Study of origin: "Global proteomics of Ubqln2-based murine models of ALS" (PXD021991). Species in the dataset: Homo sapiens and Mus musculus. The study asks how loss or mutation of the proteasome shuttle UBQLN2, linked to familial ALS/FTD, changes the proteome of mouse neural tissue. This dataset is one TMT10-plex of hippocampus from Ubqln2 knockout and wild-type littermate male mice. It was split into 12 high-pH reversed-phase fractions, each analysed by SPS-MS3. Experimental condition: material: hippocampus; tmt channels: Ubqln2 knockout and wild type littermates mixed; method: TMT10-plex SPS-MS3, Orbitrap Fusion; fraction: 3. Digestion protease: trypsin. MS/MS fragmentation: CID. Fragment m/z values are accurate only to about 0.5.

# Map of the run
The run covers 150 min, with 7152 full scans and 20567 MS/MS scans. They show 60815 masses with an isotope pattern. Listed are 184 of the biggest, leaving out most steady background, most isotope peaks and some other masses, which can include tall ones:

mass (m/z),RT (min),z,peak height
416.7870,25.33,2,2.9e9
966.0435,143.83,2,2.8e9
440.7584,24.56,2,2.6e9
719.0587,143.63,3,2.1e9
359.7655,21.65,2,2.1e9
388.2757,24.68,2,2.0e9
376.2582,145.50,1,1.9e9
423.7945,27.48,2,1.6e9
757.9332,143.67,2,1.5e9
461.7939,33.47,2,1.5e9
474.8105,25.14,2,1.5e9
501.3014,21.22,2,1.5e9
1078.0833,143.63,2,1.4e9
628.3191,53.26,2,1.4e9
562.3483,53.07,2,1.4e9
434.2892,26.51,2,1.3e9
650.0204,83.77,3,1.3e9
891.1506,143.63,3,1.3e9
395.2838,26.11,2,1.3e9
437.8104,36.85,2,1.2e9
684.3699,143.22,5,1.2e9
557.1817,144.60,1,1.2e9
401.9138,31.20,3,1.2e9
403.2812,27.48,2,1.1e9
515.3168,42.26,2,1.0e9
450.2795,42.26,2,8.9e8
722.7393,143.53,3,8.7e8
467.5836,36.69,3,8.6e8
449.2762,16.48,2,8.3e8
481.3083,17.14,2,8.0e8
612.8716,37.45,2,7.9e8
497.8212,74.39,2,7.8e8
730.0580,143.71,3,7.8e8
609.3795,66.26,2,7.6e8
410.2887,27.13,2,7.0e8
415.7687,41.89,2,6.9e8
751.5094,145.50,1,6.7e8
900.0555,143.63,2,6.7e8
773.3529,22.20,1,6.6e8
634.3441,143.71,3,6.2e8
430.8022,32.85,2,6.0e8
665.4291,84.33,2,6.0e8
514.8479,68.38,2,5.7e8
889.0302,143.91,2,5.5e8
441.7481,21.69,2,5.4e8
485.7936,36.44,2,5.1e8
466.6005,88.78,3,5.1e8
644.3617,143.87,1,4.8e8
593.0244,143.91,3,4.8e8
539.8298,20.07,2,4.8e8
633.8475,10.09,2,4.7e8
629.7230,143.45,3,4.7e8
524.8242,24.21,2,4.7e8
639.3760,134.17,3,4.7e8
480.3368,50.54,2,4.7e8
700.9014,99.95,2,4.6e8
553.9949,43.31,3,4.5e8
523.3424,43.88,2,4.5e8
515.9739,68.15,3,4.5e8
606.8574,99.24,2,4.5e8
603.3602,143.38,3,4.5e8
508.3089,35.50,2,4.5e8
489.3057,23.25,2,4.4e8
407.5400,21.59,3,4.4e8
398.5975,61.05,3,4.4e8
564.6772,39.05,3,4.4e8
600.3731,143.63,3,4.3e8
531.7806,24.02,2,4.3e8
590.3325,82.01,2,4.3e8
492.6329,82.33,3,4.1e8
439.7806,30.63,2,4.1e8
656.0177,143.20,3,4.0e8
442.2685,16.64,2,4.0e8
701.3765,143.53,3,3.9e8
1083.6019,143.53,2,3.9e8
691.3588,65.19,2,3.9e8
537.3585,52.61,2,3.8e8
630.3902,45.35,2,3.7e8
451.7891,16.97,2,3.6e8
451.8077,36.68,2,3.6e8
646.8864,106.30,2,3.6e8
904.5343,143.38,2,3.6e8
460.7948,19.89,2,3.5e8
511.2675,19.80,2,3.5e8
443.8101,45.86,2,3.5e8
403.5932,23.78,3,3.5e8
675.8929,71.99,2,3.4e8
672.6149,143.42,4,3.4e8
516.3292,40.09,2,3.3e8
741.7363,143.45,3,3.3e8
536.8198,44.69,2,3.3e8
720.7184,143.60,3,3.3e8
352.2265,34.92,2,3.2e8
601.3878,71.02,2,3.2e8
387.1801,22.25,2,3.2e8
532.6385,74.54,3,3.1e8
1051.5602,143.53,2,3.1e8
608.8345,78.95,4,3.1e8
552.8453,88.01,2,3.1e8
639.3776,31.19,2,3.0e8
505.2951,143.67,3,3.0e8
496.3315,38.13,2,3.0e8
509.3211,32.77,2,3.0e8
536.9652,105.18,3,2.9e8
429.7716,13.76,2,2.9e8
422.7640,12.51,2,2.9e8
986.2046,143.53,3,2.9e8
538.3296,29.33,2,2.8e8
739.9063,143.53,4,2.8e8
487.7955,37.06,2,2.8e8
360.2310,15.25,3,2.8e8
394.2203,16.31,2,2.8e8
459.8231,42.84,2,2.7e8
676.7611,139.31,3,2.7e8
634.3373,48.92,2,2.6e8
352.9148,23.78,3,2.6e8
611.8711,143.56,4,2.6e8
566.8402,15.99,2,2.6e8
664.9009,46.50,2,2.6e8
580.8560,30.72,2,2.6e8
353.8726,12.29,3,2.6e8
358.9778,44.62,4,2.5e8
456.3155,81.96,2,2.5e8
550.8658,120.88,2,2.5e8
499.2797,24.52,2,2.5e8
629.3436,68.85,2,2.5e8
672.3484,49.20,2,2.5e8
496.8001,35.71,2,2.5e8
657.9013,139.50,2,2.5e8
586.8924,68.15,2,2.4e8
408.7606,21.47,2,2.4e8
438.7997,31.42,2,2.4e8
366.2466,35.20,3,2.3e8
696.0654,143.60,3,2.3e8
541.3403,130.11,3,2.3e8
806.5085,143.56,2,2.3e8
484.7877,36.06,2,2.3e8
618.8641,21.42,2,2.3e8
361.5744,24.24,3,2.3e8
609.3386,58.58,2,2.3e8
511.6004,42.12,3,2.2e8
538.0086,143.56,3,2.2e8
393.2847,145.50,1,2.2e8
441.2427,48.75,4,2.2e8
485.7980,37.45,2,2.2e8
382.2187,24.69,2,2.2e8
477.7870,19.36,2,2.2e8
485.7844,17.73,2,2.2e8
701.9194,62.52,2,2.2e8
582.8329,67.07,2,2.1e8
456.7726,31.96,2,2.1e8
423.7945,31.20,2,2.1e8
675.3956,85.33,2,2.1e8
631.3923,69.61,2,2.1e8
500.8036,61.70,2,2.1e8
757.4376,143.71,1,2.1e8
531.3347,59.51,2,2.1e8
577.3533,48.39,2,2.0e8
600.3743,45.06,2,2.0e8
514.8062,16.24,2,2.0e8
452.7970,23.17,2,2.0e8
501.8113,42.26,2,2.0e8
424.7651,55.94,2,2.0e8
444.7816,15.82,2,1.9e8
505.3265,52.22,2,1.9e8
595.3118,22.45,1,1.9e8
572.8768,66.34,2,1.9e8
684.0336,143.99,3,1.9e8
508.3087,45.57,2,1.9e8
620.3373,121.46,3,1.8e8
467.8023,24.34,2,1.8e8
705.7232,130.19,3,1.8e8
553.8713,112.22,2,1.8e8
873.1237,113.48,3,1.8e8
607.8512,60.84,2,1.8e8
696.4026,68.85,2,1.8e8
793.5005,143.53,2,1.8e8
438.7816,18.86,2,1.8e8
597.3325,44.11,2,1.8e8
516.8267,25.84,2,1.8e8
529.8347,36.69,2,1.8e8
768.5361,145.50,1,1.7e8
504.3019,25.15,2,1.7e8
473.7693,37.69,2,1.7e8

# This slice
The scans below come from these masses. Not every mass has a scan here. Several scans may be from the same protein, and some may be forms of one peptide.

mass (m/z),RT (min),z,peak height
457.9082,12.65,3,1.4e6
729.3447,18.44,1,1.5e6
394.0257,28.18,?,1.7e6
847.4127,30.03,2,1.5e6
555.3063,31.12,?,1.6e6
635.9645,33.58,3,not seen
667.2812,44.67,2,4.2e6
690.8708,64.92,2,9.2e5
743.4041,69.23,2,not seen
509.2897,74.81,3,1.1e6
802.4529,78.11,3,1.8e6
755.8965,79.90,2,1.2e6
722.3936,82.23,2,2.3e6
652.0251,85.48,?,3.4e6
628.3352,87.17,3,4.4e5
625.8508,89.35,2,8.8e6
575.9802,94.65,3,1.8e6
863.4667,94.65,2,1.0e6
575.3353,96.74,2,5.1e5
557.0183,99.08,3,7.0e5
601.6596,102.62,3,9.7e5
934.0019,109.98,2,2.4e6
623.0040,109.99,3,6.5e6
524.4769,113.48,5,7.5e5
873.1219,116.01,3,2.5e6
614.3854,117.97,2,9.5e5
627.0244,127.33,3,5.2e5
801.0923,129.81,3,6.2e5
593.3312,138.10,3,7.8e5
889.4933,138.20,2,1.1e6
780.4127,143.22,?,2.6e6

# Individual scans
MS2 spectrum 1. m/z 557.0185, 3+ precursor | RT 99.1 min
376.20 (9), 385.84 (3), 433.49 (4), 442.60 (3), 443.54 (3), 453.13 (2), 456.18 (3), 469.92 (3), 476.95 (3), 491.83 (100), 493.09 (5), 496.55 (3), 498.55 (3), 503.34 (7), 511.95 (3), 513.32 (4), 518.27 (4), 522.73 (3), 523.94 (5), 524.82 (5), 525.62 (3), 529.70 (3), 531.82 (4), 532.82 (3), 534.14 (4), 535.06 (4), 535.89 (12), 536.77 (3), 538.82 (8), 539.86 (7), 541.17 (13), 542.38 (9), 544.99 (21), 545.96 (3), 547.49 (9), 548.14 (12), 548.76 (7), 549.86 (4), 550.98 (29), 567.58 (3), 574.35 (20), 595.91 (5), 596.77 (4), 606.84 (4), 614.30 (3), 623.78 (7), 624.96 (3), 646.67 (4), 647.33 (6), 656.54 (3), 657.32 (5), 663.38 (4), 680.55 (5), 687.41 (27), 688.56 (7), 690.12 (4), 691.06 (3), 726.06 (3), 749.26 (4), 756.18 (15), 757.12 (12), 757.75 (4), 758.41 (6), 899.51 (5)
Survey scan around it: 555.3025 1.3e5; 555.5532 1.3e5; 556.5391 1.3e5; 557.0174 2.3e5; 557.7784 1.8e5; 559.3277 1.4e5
Call: [+229.1629]-GIITRPDLPTK[+229.1629]
Confidence: probable, 95%
Protein: Structural maintenance of chromosomes flexible hinge domain-containing protein 1 (Smchd1, Q6P5D8)
Marked peaks:
376.20: y1
574.35: y3
687.41: y4
899.51: y6
513.32: b3
614.30: b4
491.83: b7++
548.14: b8++
550.98: precursor-H2O+++
688.56: y4 isotope

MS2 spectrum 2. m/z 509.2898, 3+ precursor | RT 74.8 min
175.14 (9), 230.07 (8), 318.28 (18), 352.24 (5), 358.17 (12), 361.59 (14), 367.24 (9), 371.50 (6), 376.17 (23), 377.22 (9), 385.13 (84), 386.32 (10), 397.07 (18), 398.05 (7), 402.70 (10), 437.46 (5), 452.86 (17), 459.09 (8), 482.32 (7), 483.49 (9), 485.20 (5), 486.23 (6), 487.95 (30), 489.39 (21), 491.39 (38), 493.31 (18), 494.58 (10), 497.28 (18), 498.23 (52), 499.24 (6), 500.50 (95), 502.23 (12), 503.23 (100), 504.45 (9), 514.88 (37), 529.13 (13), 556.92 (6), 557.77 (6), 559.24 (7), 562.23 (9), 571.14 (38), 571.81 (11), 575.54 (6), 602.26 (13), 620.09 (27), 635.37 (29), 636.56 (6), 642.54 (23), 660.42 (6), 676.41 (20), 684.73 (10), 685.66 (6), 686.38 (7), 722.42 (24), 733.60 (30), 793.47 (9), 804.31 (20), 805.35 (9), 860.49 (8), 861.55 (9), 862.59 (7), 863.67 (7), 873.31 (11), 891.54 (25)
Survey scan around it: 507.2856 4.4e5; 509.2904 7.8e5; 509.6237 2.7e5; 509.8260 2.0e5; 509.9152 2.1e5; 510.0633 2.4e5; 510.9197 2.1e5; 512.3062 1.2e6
Call: [+229.1629]-SESSLASHIPIR
Confidence: confident, 99%
Protein: 480-kDa ankyrinG (Ank3, W6PPR4)
Marked peaks:
175.14: y1
385.13: y3
498.23: y4
635.37: y5
318.28: y5++
722.42: y6
361.59: y6++
793.47: y7
397.07: y7++
497.28: y9++
804.31: b6
402.70: b6++
891.54: b7
514.88: b8++
571.14: b9++
676.41: b11++
602.26: b4-H2O
562.23: b9-H2O++
367.24: y3-H2O or b5++
620.09: b10++ or b4
503.23: precursor-H2O+++
386.32: y3 isotope
499.24: y4 isotope
636.56: y5 isotope
805.35: b6 isotope

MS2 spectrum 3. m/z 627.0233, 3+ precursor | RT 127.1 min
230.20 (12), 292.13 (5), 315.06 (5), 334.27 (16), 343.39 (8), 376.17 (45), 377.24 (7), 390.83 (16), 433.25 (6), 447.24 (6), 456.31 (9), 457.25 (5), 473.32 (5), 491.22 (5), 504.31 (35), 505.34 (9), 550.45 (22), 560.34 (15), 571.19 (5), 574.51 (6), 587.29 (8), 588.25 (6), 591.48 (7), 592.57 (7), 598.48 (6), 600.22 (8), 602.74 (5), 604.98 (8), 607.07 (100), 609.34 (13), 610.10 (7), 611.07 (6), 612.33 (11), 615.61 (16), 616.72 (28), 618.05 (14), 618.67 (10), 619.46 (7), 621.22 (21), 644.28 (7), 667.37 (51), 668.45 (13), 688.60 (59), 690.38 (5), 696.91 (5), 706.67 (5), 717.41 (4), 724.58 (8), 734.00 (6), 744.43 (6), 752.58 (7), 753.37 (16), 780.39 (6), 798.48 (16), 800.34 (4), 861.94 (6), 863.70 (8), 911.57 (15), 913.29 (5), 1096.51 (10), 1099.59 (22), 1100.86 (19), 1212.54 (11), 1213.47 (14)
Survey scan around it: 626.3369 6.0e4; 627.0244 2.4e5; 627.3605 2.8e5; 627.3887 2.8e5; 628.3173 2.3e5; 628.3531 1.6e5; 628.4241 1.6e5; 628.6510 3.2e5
Call: unidentified

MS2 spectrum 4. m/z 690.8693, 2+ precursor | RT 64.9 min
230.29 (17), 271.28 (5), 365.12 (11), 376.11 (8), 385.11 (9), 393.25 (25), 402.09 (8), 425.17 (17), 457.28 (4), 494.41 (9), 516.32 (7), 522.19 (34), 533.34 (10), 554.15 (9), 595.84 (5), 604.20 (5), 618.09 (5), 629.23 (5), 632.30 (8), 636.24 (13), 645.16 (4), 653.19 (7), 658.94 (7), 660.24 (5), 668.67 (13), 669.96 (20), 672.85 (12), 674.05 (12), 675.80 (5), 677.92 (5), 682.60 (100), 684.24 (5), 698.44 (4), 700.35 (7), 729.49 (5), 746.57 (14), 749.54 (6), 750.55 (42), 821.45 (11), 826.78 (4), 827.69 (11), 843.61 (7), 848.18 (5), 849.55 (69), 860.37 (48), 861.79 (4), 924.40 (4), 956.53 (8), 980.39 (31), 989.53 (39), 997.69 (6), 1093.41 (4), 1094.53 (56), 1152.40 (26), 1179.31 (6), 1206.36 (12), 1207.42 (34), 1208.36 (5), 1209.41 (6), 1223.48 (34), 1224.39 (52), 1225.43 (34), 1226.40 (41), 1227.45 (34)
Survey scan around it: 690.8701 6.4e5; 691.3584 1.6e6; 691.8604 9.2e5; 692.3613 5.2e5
Call: [+229.1629]-NLLQEESYR
Confidence: probable, 90%
Protein: Ankyrin repeat and SOCS box protein 1 (Asb1, Q9WV74)
Marked peaks:
425.17: y3
554.15: y4
924.40: y7
457.28: b2
698.44: b4
827.69: b5
956.53: b6

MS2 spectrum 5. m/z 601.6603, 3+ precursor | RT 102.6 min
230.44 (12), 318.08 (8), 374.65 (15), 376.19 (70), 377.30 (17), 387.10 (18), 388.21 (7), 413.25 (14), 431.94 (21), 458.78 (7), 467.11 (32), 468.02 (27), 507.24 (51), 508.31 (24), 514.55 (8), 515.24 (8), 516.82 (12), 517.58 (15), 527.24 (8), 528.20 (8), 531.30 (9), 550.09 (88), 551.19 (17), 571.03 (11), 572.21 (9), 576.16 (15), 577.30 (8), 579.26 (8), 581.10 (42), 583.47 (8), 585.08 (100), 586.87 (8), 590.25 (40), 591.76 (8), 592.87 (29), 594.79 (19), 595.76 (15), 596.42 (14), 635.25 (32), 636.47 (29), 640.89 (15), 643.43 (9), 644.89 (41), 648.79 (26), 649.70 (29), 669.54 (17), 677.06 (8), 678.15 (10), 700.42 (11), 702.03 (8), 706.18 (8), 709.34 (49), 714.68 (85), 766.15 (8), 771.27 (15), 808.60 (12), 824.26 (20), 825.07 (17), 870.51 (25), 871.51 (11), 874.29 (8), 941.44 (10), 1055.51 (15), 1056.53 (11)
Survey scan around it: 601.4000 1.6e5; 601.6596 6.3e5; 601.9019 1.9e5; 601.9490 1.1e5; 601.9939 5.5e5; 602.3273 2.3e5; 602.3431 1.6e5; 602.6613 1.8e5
Call: DSAIQQQVANLQMK[+229.1629]
Confidence: confident, 99%
Protein: Cytoplasmic dynein 1 heavy chain 1 (Dync1h1, Q9JHU4)
Marked peaks:
376.19: y1
507.24: y2
635.25: y3
318.08: y3++
374.65: y4++
467.11: y6++
516.82: y7++
581.10: y8++
644.89: y9++
709.34: y10++
387.10: b4
515.24: b5
771.27: b7
870.51: b8
941.44: b9
1055.51: b10
528.20: b10++
585.08: b11++
648.79: b12++
714.68: b13++
377.30: y1 isotope
871.51: b8 isotope
1056.53: b10 isotope

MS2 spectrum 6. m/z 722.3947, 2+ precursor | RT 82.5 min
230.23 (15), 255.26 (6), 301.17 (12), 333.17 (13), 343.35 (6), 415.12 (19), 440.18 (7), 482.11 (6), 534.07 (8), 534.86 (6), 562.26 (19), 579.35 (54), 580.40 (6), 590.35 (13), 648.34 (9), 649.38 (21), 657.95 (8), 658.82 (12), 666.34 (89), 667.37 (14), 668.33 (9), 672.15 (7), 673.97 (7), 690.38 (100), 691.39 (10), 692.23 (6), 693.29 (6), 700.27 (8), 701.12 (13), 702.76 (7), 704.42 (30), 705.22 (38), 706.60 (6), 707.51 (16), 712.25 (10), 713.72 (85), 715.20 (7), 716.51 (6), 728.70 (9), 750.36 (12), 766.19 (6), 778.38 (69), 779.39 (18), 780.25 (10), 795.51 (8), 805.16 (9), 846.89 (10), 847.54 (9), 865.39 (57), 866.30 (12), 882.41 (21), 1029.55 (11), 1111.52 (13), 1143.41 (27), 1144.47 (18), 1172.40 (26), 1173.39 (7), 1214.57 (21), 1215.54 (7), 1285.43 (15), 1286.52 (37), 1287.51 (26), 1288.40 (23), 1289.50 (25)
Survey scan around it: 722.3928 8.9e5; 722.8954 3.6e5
Call: [+229.1629]-ANFSESPPLPR
Confidence: confident, 99%
Protein: Proline rich 36 (Prr36, E9PV26)
Marked peaks:
482.11: y4
579.35: y5
666.34: y6
795.51: y7
882.41: y8
1029.55: y9
1143.41: y10
301.17: b1
415.12: b2
562.26: b3
649.38: b4
778.38: b5
865.39: b6
648.34: y6-H2O
750.36: a5
713.72: precursor-H2O++
580.40: y5 isotope
667.37: y6 isotope
779.39: b5 isotope
866.30: b6 isotope
1144.47: y10 isotope

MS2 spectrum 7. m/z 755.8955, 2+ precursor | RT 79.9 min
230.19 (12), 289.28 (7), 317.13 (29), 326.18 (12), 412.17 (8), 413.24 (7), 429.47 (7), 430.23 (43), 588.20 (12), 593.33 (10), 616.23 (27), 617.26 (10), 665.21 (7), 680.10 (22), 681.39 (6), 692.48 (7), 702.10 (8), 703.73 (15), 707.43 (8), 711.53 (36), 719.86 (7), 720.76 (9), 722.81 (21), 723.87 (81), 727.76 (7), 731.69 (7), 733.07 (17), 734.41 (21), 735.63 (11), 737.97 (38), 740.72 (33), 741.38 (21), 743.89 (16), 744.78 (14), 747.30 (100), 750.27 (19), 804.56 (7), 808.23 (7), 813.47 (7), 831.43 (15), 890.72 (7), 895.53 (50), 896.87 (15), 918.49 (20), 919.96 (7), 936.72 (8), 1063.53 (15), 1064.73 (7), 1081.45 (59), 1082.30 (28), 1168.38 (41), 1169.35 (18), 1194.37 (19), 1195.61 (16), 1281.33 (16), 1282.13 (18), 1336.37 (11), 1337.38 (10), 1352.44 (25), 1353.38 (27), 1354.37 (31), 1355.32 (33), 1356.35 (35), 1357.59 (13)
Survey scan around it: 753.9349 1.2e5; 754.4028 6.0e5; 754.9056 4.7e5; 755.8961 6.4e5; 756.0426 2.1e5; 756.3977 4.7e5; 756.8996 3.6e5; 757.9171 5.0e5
Call: [+229.1629]-SLWSQSYSPAR
Confidence: confident, 99%
Protein: OTU domain-containing protein 7A (Otud7a, Q8R554)
Marked peaks:
593.33: y5
680.10: y6
808.23: y7
895.53: y8
1081.45: y9
1194.37: y10
317.13: b1
616.23: b3
831.43: b5
918.49: b6
1168.38: b8
1336.37: b10
326.18: y3-NH3
813.47: b5-H2O
289.28: a1
588.20: a3
412.17: b2-H2O or y4-H2O
430.23: y4 or b2
1063.53: b7-H2O or y9-H2O
747.30: precursor-H2O++
617.26: b3 isotope
1082.30: y9 isotope
1169.35: b8 isotope
1337.38: b10 isotope

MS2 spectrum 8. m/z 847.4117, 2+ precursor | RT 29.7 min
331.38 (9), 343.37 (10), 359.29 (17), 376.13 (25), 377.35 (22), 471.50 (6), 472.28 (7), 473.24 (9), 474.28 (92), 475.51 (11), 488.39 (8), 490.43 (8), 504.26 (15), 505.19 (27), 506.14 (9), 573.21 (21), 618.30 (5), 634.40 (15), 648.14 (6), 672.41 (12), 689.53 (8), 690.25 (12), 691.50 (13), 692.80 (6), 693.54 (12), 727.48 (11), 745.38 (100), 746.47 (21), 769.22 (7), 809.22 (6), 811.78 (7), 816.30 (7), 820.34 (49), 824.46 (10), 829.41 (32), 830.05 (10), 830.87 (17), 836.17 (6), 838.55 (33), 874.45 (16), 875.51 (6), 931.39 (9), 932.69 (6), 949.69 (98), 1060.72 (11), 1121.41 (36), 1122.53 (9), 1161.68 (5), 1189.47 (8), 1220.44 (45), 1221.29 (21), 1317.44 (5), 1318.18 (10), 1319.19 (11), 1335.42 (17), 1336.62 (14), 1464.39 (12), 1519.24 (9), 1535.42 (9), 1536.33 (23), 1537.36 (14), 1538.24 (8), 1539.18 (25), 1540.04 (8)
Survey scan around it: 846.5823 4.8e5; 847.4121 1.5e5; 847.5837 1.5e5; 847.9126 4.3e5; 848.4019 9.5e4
Call: [+229.1629]-EDVGDEGEEEK[+229.1629]
Confidence: confident, 99%
Protein: Cytoplasmic dynein 1 heavy chain 1 (Dync1h1, Q9JHU4)
Marked peaks:
376.13: y1
505.19: y2
634.40: y3
820.34: y5
949.69: y6
1121.41: y8
1220.44: y9
1335.42: y10
474.28: b2
573.21: b3
745.38: b5
874.45: b6
931.39: b7
1189.47: b9
488.39: y2-NH3
1317.44: y10-H2O
359.29: b1 or y1-NH3
838.55: precursor-H2O++
506.14: y2 isotope
746.47: b5 isotope
875.51: b6 isotope
1122.53: y8 isotope
1221.29: y9 isotope

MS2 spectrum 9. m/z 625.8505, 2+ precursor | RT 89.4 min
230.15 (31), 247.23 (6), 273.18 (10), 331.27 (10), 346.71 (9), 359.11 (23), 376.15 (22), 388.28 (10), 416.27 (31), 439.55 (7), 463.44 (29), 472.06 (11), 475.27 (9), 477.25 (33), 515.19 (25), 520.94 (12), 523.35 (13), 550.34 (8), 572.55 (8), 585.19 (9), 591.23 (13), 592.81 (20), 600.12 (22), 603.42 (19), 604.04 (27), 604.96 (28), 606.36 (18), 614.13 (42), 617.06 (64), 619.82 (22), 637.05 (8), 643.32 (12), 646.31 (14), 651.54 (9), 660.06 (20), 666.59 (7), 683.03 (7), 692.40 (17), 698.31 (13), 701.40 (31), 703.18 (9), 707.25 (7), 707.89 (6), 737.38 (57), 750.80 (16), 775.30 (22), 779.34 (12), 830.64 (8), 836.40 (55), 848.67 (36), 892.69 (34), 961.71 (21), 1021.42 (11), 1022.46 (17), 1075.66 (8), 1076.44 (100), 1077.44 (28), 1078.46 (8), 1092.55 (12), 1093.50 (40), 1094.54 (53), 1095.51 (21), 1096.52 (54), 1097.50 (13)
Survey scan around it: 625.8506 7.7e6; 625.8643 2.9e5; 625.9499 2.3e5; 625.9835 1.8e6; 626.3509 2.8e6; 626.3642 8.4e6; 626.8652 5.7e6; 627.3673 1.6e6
Call: [+229.1629]-ELQTFIDR
Confidence: confident, 99%
Protein: Microtubule cross-linking factor 3 (Mtcl3, Q6NZL0)
Marked peaks:
550.34: y4
651.54: y5
779.34: y6
892.69: y7
359.11: b1
472.06: b2
600.12: b3
701.40: b4
848.67: b5
961.71: b6
1076.44: b7
273.18: y2-NH3
331.27: a1
572.55: a3
617.06: precursor-H2O++
1077.44: b7 isotope

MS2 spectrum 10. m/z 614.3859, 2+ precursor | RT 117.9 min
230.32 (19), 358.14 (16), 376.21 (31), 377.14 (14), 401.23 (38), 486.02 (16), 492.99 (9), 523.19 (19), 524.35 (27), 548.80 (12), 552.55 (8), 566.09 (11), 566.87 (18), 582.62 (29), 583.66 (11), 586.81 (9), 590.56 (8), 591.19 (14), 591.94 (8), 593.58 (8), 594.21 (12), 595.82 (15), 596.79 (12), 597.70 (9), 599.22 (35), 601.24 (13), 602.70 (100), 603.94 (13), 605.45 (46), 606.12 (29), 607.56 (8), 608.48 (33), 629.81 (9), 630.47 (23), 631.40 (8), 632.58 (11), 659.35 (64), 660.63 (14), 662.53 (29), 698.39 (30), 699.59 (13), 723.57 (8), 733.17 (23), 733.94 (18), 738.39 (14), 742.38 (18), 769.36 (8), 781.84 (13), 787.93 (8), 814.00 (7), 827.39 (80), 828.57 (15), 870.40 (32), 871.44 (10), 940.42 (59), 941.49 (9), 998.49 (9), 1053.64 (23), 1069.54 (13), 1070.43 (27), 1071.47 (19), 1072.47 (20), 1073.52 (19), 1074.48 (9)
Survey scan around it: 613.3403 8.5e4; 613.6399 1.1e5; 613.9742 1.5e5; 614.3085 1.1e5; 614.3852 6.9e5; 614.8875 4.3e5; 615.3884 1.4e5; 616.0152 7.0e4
Call: [+229.1629]-QQLVELLR
Confidence: confident, 99%
Protein: Myocardin-related transcription factor A (Mrtfa, Q8K4J6)
Marked peaks:
401.23: y3
742.38: y6
870.40: y7
358.14: b1
486.02: b2
599.22: b3
698.39: b4
827.39: b5
940.42: b6
1053.64: b7
605.45: precursor-H2O++
828.57: b5 isotope
871.44: y7 isotope
941.49: b6 isotope

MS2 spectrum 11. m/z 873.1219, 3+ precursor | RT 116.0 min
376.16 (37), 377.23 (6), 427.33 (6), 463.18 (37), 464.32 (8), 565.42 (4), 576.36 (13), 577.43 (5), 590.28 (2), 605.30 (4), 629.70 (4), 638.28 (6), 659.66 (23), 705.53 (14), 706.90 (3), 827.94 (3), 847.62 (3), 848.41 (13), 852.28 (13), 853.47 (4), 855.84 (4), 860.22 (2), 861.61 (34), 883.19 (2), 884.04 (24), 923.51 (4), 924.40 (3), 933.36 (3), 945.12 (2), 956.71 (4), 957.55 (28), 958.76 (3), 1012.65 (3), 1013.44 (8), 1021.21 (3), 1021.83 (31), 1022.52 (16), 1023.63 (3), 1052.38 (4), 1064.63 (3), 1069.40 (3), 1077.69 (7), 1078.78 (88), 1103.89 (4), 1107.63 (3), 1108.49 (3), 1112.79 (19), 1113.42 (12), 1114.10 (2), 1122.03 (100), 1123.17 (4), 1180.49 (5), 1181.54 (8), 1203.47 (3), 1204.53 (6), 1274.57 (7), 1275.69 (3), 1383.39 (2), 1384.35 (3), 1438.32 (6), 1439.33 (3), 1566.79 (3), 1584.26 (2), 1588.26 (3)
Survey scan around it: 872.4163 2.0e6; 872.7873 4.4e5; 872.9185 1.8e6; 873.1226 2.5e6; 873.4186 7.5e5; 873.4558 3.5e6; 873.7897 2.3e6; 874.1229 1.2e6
Call: [+229.1629]-QTTVSNSQQAYQEAFEISK[+229.1629]
Confidence: confident, 99%
Protein: 14-3-3 protein beta/alpha (Ywhab, Q9CQV8)
Marked peaks:
376.16: y1
463.18: y2
576.36: y3
705.53: y4
852.28: y5
923.51: y6
1052.38: y7
1180.49: y8
1203.47: b9
1274.57: b10
848.41: b13++
1021.83: b16++
1112.79: b18-H2O++
377.23: y1 isotope
464.32: y2 isotope
577.43: y3 isotope
853.47: y5 isotope
924.40: y6 isotope
1275.69: b10 isotope

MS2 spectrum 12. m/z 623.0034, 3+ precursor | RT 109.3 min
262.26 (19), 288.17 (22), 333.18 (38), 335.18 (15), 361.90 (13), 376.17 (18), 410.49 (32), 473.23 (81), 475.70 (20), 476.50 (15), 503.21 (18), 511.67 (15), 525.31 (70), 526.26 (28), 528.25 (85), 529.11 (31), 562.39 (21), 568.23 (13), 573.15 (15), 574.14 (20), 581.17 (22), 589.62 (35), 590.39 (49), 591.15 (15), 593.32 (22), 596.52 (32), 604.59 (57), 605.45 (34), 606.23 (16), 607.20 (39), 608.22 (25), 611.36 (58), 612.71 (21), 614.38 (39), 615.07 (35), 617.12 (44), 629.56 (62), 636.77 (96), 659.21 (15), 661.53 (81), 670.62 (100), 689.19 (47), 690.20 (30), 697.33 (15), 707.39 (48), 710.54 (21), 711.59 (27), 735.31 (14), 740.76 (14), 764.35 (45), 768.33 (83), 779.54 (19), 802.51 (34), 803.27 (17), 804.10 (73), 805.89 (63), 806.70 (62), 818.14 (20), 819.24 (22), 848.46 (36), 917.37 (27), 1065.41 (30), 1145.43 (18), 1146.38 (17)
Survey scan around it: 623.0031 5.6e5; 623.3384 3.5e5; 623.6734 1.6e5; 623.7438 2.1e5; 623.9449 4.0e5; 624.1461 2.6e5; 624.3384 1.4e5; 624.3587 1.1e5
Call: [+229.1629]-LANPPPMVEGEGLASR
Confidence: confident, 99%
Protein: 480-kDa ankyrinG (Ank3, W6PPR4)
Marked peaks:
262.26: y2
333.18: y3
503.21: y5
689.19: y7
917.37: y9
1145.43: y11
573.15: y11++
670.62: y13++
528.25: b3
819.24: b6
589.62: b9++
711.59: b12++
768.33: b13++
617.12: precursor-H2O+++
529.11: b3 isotope

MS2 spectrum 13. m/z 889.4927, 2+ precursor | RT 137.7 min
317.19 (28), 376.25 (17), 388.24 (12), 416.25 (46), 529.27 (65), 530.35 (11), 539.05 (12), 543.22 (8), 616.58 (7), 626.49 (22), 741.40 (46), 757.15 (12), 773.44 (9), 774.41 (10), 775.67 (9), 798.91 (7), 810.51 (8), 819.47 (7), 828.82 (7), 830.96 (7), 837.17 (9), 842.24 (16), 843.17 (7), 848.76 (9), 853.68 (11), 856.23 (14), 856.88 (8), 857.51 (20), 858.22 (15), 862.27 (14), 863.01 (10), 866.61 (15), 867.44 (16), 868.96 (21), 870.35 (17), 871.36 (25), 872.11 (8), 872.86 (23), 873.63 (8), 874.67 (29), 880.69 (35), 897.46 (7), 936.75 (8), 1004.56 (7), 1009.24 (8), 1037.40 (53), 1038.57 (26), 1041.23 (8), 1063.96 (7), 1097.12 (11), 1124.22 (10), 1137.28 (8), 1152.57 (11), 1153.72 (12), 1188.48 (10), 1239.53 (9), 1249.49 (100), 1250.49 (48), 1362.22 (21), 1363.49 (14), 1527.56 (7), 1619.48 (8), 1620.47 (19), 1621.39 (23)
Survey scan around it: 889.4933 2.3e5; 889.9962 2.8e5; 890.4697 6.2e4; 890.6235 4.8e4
Call: [+229.1629]-SVLPDTYFSYK[+229.1629]
Confidence: confident, 99%
Protein: 480-kDa ankyrinG (Ank3, W6PPR4)
Marked peaks:
376.25: y1
773.44: y4
1037.40: y6
1249.49: y8
317.19: b1
416.25: b2
529.27: b3
741.40: b5
842.24: b6
1239.53: b9
388.24: a2
626.49: b4 or y3
1152.57: y7 or b8
880.69: precursor-H2O++
530.35: b3 isotope
843.17: b6 isotope
1038.57: y6 isotope
1250.49: y8 isotope

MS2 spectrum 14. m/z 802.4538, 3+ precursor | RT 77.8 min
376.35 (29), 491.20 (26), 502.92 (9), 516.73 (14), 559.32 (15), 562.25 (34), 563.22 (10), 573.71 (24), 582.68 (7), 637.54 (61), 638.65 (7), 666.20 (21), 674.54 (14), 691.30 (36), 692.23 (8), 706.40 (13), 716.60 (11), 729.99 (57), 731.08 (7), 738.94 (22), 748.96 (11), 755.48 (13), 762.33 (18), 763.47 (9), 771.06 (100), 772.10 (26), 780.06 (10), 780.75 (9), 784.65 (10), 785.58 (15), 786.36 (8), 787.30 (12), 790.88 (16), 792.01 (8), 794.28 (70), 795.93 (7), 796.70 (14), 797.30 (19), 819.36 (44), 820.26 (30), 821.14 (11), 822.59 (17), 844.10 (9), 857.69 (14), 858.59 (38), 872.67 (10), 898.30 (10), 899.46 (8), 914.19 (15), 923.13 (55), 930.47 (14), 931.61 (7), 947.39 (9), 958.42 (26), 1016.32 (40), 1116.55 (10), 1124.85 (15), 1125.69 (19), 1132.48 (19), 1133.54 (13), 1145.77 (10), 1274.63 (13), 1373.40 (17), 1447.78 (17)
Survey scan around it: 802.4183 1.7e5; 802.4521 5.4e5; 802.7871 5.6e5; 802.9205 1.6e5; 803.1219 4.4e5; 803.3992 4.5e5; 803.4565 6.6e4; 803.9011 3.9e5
Call: [+229.1629]-K[+229.1629]LTAC[+57.0215]LQGQQGAEADK[+229.1629]
Confidence: confident, 99%
Protein: Rho GTPase-activating protein 44 (Arhgap44, Q5SSM3)
Marked peaks:
376.35: y1
491.20: y2
562.25: y3
691.30: y4
762.33: y5
819.36: y6
947.39: y7
1132.48: y9
872.67: b4
516.73: b5++
1145.77: b6
637.54: b7++
729.99: b9++
822.59: b11++
958.42: b14++
559.32: a1
796.70: precursor-H2O+++
563.22: y3 isotope
692.23: y4 isotope
763.47: y5 isotope
820.26: y6 isotope
1133.54: y9 isotope

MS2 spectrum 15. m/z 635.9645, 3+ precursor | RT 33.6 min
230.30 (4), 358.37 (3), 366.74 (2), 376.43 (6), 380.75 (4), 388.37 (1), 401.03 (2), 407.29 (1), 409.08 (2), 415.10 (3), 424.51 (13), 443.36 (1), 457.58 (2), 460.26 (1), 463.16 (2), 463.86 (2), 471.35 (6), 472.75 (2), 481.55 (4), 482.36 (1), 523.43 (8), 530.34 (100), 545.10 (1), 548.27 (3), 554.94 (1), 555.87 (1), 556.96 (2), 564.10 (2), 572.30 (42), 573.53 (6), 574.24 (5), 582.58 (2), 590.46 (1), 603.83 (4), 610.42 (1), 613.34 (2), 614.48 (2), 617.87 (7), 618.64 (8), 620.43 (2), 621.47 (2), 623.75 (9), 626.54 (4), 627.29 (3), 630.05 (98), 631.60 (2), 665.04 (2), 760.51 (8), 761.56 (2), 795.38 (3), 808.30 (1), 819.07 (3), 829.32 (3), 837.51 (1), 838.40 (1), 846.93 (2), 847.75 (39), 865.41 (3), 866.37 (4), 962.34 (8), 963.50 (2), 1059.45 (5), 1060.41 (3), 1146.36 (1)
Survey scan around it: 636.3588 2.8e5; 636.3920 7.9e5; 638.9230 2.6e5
Call: [+229.1629]-MVYHSPPGGEC[+57.0215]ASER
Confidence: confident, 99%
Protein: 480-kDa ankyrinG (Ank3, W6PPR4)
Marked peaks:
376.43: y6++
865.41: y8
962.34: y9
1059.45: y10
530.34: y10++
623.75: b3
760.51: b4
380.75: b4++
847.75: b5
424.51: b5++ or y8-H2O++
630.05: precursor-H2O+++
761.56: b4 isotope
963.50: y9 isotope
1060.41: y10 isotope

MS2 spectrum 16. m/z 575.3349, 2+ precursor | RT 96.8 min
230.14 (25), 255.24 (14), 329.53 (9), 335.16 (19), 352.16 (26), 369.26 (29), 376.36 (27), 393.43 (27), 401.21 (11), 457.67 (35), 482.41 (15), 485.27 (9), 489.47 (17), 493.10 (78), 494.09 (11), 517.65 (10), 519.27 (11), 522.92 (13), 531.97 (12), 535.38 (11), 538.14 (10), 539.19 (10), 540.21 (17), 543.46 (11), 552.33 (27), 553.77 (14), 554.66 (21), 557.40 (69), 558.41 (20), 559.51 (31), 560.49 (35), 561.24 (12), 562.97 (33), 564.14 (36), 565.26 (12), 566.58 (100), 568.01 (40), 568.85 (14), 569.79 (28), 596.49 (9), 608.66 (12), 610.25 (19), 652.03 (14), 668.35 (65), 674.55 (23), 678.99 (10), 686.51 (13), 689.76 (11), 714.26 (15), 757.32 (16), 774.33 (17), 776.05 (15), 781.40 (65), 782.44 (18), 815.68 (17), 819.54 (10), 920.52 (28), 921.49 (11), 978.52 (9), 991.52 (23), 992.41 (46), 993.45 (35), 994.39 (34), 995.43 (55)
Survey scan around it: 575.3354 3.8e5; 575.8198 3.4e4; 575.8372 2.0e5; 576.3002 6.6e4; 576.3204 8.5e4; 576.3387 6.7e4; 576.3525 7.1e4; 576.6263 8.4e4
Call: [+229.1629]-YFQLPPR
Confidence: probable, 85%
Protein: SH3 and multiple ankyrin repeat domains protein 1 (Shank1, D3YZU1)
Marked peaks:
369.26: y3
482.41: y4
610.25: y5
757.32: y6
393.43: b1
540.21: b2
668.35: b3
781.40: b4
352.16: y3-NH3
566.58: precursor-H2O++
782.44: b4 isotope

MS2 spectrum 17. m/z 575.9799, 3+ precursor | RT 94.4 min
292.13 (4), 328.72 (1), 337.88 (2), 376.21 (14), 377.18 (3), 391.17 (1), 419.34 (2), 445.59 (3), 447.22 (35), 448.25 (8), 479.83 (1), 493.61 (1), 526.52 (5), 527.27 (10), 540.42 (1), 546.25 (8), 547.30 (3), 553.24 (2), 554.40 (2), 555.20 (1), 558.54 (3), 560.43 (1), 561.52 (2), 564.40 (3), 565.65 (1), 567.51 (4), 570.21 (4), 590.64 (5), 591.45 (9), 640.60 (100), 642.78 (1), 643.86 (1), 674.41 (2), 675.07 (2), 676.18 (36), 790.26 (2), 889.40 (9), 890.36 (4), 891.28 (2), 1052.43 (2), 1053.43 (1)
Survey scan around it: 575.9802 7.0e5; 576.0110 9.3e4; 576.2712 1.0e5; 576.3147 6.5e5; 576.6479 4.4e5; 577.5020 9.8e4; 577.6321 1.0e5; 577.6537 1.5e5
Call: [+229.1629]-ENAMDVYQVAK[+229.1629]
Confidence: confident, 99%
Protein: Receptor-type tyrosine-protein phosphatase zeta (Ptprz1, B9EKR1)
Marked peaks:
376.21: y1
447.22: y2
546.25: y3
674.41: y4
337.88: y4++
419.34: y5++
790.26: b5
889.40: b6
1052.43: b7
590.64: b8++
640.60: b9++
676.18: b10++
377.18: y1 isotope
448.25: y2 isotope
547.30: y3 isotope
890.36: b6 isotope
1053.43: b7 isotope

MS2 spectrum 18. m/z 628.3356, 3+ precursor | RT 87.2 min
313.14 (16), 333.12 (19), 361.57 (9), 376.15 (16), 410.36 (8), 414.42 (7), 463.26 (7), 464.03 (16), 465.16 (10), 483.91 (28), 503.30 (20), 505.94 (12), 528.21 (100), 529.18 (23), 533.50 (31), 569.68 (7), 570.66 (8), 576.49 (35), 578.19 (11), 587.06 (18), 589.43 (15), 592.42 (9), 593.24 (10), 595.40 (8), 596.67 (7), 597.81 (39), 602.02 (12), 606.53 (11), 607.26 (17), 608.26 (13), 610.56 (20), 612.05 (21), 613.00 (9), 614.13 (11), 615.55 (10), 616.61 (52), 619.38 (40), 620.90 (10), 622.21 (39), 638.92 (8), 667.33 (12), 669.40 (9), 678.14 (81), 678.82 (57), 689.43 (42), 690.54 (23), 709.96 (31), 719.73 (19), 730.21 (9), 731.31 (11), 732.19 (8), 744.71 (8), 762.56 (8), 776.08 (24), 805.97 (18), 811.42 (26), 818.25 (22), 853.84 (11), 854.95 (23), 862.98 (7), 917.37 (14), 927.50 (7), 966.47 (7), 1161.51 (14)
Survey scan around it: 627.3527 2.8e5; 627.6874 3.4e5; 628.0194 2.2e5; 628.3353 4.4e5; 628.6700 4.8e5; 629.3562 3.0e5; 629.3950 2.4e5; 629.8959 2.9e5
Against scan 12, the neutral mass is about 16.00 Da heavier. The peaks in common include that scan's b3, y3, y5, y7 and y9. Moved by the same mass, divided by the ion's charge: that scan's b9++ to 597.81, b13++ to 776.08, y11 to 1161.51, y13++ to 678.14.
Call: [+229.1629]-LANPPPM[+15.9949]VEGEGLASR
Confidence: confident, 99%
Protein: 480-kDa ankyrinG (Ank3, W6PPR4)
Marked peaks:
333.12: y3
503.30: y5
689.43: y7
818.25: y8
917.37: y9
1161.51: y11
678.14: y13++
414.42: b2
528.21: b3
966.47: b7
533.50: b8++
597.81: b9++
776.08: b13++
811.42: b14++
854.95: b15++
607.26: b4-H2O
622.21: precursor-H2O+++
529.18: b3 isotope
690.54: y7 isotope

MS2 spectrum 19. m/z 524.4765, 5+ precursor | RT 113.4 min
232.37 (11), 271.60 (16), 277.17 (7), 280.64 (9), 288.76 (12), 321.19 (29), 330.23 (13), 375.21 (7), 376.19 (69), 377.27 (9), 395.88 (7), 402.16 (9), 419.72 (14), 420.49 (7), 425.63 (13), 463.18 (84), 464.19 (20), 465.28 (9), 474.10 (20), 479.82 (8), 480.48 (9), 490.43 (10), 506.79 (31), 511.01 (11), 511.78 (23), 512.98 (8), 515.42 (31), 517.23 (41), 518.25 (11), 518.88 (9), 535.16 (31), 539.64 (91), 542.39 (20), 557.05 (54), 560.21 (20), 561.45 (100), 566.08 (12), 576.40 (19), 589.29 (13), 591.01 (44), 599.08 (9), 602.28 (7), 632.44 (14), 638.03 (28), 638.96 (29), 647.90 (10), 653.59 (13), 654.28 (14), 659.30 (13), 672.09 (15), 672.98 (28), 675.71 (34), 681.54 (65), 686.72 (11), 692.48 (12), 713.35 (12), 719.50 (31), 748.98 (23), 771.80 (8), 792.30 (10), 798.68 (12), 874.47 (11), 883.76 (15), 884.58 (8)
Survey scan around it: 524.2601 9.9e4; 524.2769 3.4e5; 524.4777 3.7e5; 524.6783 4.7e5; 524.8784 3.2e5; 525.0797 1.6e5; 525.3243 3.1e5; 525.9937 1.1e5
Call: [+229.1629]-QTTVSNSQQAYQEAFEISK[+229.1629] isolated at M+1
Confidence: probable, 90%
Protein: 14-3-3 protein beta/alpha (Ywhab, Q9CQV8)
Marked peaks:
376.19: y1
463.18: y2
576.40: y3
288.76: y3++
591.01: y8++
771.80: y11++
560.21: b3
659.30: b4
602.28: b9++
638.03: b10++
719.50: b11++
330.23: a1 or b4++
377.27: y1 isotope
464.19: y2 isotope

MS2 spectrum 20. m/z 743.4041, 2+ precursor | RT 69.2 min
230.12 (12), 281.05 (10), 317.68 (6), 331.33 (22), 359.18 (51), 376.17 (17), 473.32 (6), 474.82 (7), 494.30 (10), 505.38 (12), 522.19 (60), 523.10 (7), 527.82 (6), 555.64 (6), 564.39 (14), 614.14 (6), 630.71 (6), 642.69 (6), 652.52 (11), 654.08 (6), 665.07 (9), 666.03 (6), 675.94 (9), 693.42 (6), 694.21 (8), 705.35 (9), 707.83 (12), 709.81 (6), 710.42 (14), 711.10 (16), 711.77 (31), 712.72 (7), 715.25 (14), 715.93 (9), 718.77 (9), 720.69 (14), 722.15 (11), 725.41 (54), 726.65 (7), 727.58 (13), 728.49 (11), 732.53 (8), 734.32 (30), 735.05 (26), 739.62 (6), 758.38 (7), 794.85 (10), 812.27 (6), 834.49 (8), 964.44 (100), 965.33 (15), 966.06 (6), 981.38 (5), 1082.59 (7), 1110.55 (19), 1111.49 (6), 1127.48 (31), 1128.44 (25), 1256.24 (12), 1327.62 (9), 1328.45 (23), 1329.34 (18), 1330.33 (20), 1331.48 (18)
Call: [+229.1629]-EYPQSFEK[+229.1629]
Confidence: probable, 95%
Protein: SH3 and multiple ankyrin repeat domains protein 1 (Shank1, D3YZU1)
Marked peaks:
376.17: y1
505.38: y2
964.44: y6
1127.48: y7
564.39: y7++
359.18: b1
522.19: b2
834.49: b5
981.38: b6
1110.55: b7
494.30: a2
734.32: precursor-H2O++
523.10: b2 isotope
965.33: y6 isotope
1111.49: b7 isotope
1128.44: y7 isotope

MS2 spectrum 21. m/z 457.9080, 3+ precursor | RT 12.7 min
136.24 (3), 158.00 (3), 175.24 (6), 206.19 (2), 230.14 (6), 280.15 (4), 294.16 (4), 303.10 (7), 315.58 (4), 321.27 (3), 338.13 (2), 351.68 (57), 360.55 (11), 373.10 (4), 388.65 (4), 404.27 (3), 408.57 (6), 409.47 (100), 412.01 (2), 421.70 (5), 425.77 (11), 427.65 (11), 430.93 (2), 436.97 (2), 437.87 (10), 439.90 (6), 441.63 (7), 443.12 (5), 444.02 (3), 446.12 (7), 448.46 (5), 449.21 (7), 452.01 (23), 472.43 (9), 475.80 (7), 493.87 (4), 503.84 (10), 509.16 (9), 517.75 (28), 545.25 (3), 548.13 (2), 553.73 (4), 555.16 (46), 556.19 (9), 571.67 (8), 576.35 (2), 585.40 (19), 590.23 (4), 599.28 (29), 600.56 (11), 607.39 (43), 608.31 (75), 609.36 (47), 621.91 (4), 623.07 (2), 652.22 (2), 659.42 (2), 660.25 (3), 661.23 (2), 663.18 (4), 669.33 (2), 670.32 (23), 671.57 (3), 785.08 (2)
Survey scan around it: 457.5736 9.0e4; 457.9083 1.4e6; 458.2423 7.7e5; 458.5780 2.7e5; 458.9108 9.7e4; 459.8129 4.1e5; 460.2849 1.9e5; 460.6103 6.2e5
Call: unassigned

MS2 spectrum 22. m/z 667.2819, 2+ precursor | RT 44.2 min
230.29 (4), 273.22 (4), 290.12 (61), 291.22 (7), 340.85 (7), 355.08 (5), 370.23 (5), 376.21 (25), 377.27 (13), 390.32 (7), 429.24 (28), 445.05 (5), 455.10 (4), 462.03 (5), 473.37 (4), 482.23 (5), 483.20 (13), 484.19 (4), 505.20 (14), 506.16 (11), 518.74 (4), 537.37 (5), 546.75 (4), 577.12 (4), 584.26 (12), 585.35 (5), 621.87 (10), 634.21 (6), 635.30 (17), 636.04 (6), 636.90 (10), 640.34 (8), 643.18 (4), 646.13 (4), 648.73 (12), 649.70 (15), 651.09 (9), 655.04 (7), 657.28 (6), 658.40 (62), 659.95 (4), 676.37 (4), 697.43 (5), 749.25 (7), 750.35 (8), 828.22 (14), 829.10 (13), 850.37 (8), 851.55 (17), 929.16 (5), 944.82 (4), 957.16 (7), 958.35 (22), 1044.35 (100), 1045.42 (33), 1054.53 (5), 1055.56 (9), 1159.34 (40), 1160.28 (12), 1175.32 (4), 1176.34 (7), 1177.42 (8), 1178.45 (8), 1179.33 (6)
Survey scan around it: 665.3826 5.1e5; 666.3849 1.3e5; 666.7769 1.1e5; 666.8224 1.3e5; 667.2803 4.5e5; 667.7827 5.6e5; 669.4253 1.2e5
Call: [+229.1629]-C[+57.0215]FC[+57.0215]MTDDR
Confidence: confident, 98%
Protein: 480-kDa ankyrinG (Ank3, W6PPR4)
Marked peaks:
290.12: y2
506.16: y4
828.22: b4
1044.35: b6
1159.34: b7
658.40: precursor-H2O++
1045.42: b6 isotope
1160.28: b7 isotope

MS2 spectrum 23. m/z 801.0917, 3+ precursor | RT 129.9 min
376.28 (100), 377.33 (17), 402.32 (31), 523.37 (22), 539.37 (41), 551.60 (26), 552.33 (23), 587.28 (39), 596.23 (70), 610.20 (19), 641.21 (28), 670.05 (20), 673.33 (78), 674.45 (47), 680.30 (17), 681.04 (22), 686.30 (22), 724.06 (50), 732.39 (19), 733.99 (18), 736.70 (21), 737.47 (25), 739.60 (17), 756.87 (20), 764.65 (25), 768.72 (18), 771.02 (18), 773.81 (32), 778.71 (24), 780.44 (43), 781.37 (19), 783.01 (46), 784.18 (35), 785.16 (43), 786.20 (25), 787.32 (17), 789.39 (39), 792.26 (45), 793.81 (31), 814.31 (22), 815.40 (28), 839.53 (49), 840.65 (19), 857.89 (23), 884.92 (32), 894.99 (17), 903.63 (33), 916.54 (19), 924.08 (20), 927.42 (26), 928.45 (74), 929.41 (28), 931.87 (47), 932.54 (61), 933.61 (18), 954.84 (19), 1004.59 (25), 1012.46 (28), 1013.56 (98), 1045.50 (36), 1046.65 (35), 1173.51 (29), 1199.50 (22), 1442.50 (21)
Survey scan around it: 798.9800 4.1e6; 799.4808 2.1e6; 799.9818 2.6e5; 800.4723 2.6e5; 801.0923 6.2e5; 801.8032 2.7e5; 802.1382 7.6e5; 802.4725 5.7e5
Call: [+229.1629]-LNIAYQIGASEQC[+57.0215]QGYK[+229.1629]
Confidence: confident, 99%
Protein: Isoform 2 of Adhesion G protein-coupled receptor L3 (Adgrl3, Q80TS3-2) (or a close relative)
Marked peaks:
376.28: y1
539.37: y2
596.23: y3
1012.46: y6
916.54: y14++
932.54: b6
1045.50: b7
1173.51: b9
587.28: b9++
839.53: b13++
903.63: b14++
931.87: b15++
1013.56: b16++
670.05: y10-H2O++
1004.59: b16-H2O++
641.21: b4 or y9-H2O++
377.33: y1 isotope
933.61: b6 isotope

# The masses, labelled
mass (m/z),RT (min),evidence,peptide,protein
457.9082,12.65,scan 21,no label,-
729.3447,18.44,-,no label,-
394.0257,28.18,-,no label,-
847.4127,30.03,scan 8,[+229.1629]-EDVGDEGEEEK[+229.1629],Dync1h1
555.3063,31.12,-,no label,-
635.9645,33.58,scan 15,[+229.1629]-MVYHSPPGGEC[+57.0215]ASER,Ank3
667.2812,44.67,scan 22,[+229.1629]-C[+57.0215]FC[+57.0215]MTDDR,Ank3
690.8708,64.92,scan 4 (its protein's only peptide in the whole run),[+229.1629]-NLLQEESYR,Asb1 (rests on one peptide)
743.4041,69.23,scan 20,[+229.1629]-EYPQSFEK[+229.1629],Shank1
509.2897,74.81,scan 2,[+229.1629]-SESSLASHIPIR,Ank3
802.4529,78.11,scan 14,[+229.1629]-K[+229.1629]LTAC[+57.0215]LQGQQGAEADK[+229.1629],Arhgap44
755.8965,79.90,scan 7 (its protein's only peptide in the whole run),[+229.1629]-SLWSQSYSPAR,Otud7a (rests on one peptide)
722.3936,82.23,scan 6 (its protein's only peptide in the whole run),[+229.1629]-ANFSESPPLPR,Prr36 (rests on one peptide)
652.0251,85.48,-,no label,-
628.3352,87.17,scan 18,[+229.1629]-LANPPPM[+15.9949]VEGEGLASR,Ank3
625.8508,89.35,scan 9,[+229.1629]-ELQTFIDR,Mtcl3
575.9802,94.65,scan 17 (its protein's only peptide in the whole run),[+229.1629]-ENAMDVYQVAK[+229.1629],Ptprz1 (rests on one peptide)
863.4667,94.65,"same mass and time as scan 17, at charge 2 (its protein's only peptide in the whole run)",[+229.1629]-ENAMDVYQVAK[+229.1629],Ptprz1 (rests on one peptide)
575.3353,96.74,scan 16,[+229.1629]-YFQLPPR,Shank1
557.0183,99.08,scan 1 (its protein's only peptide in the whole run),[+229.1629]-GIITRPDLPTK[+229.1629],Smchd1 (rests on one peptide)
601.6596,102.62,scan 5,DSAIQQQVANLQMK[+229.1629],Dync1h1
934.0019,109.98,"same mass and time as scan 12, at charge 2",[+229.1629]-LANPPPMVEGEGLASR,Ank3
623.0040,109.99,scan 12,[+229.1629]-LANPPPMVEGEGLASR,Ank3
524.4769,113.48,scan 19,[+229.1629]-QTTVSNSQQAYQEAFEISK[+229.1629] isolated at M+1,Ywhab
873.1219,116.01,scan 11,[+229.1629]-QTTVSNSQQAYQEAFEISK[+229.1629],Ywhab
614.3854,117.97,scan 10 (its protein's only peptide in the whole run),[+229.1629]-QQLVELLR,Mrtfa (rests on one peptide)
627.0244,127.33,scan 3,no label,-
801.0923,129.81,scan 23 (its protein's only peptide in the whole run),[+229.1629]-LNIAYQIGASEQC[+57.0215]QGYK[+229.1629],Adgrl3 (or a close relative) (rests on one peptide)
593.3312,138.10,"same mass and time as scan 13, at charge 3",[+229.1629]-SVLPDTYFSYK[+229.1629],Ank3
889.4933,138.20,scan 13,[+229.1629]-SVLPDTYFSYK[+229.1629],Ank3
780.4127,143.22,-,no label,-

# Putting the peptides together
- Scans 2, 12, 13, 15, 18 and 22: 5 peptides of 480-kDa ankyrinG (Ank3, W6PPR4). These scans cover residues 1030-1045, 1330-1337, 2242-2256, 2942-2953 and 3486-3496 of its 4332 residues.
- Scans 5 and 8: 2 peptides of Cytoplasmic dynein 1 heavy chain 1 (Dync1h1, Q9JHU4). These scans cover residues 84-94 and 1227-1240 of its 4644 residues.
- Scans 16 and 20: 2 peptides of SH3 and multiple ankyrin repeat domains protein 1 (Shank1, D3YZU1). These scans cover residues 140-147 and 1092-1098 of its 2167 residues.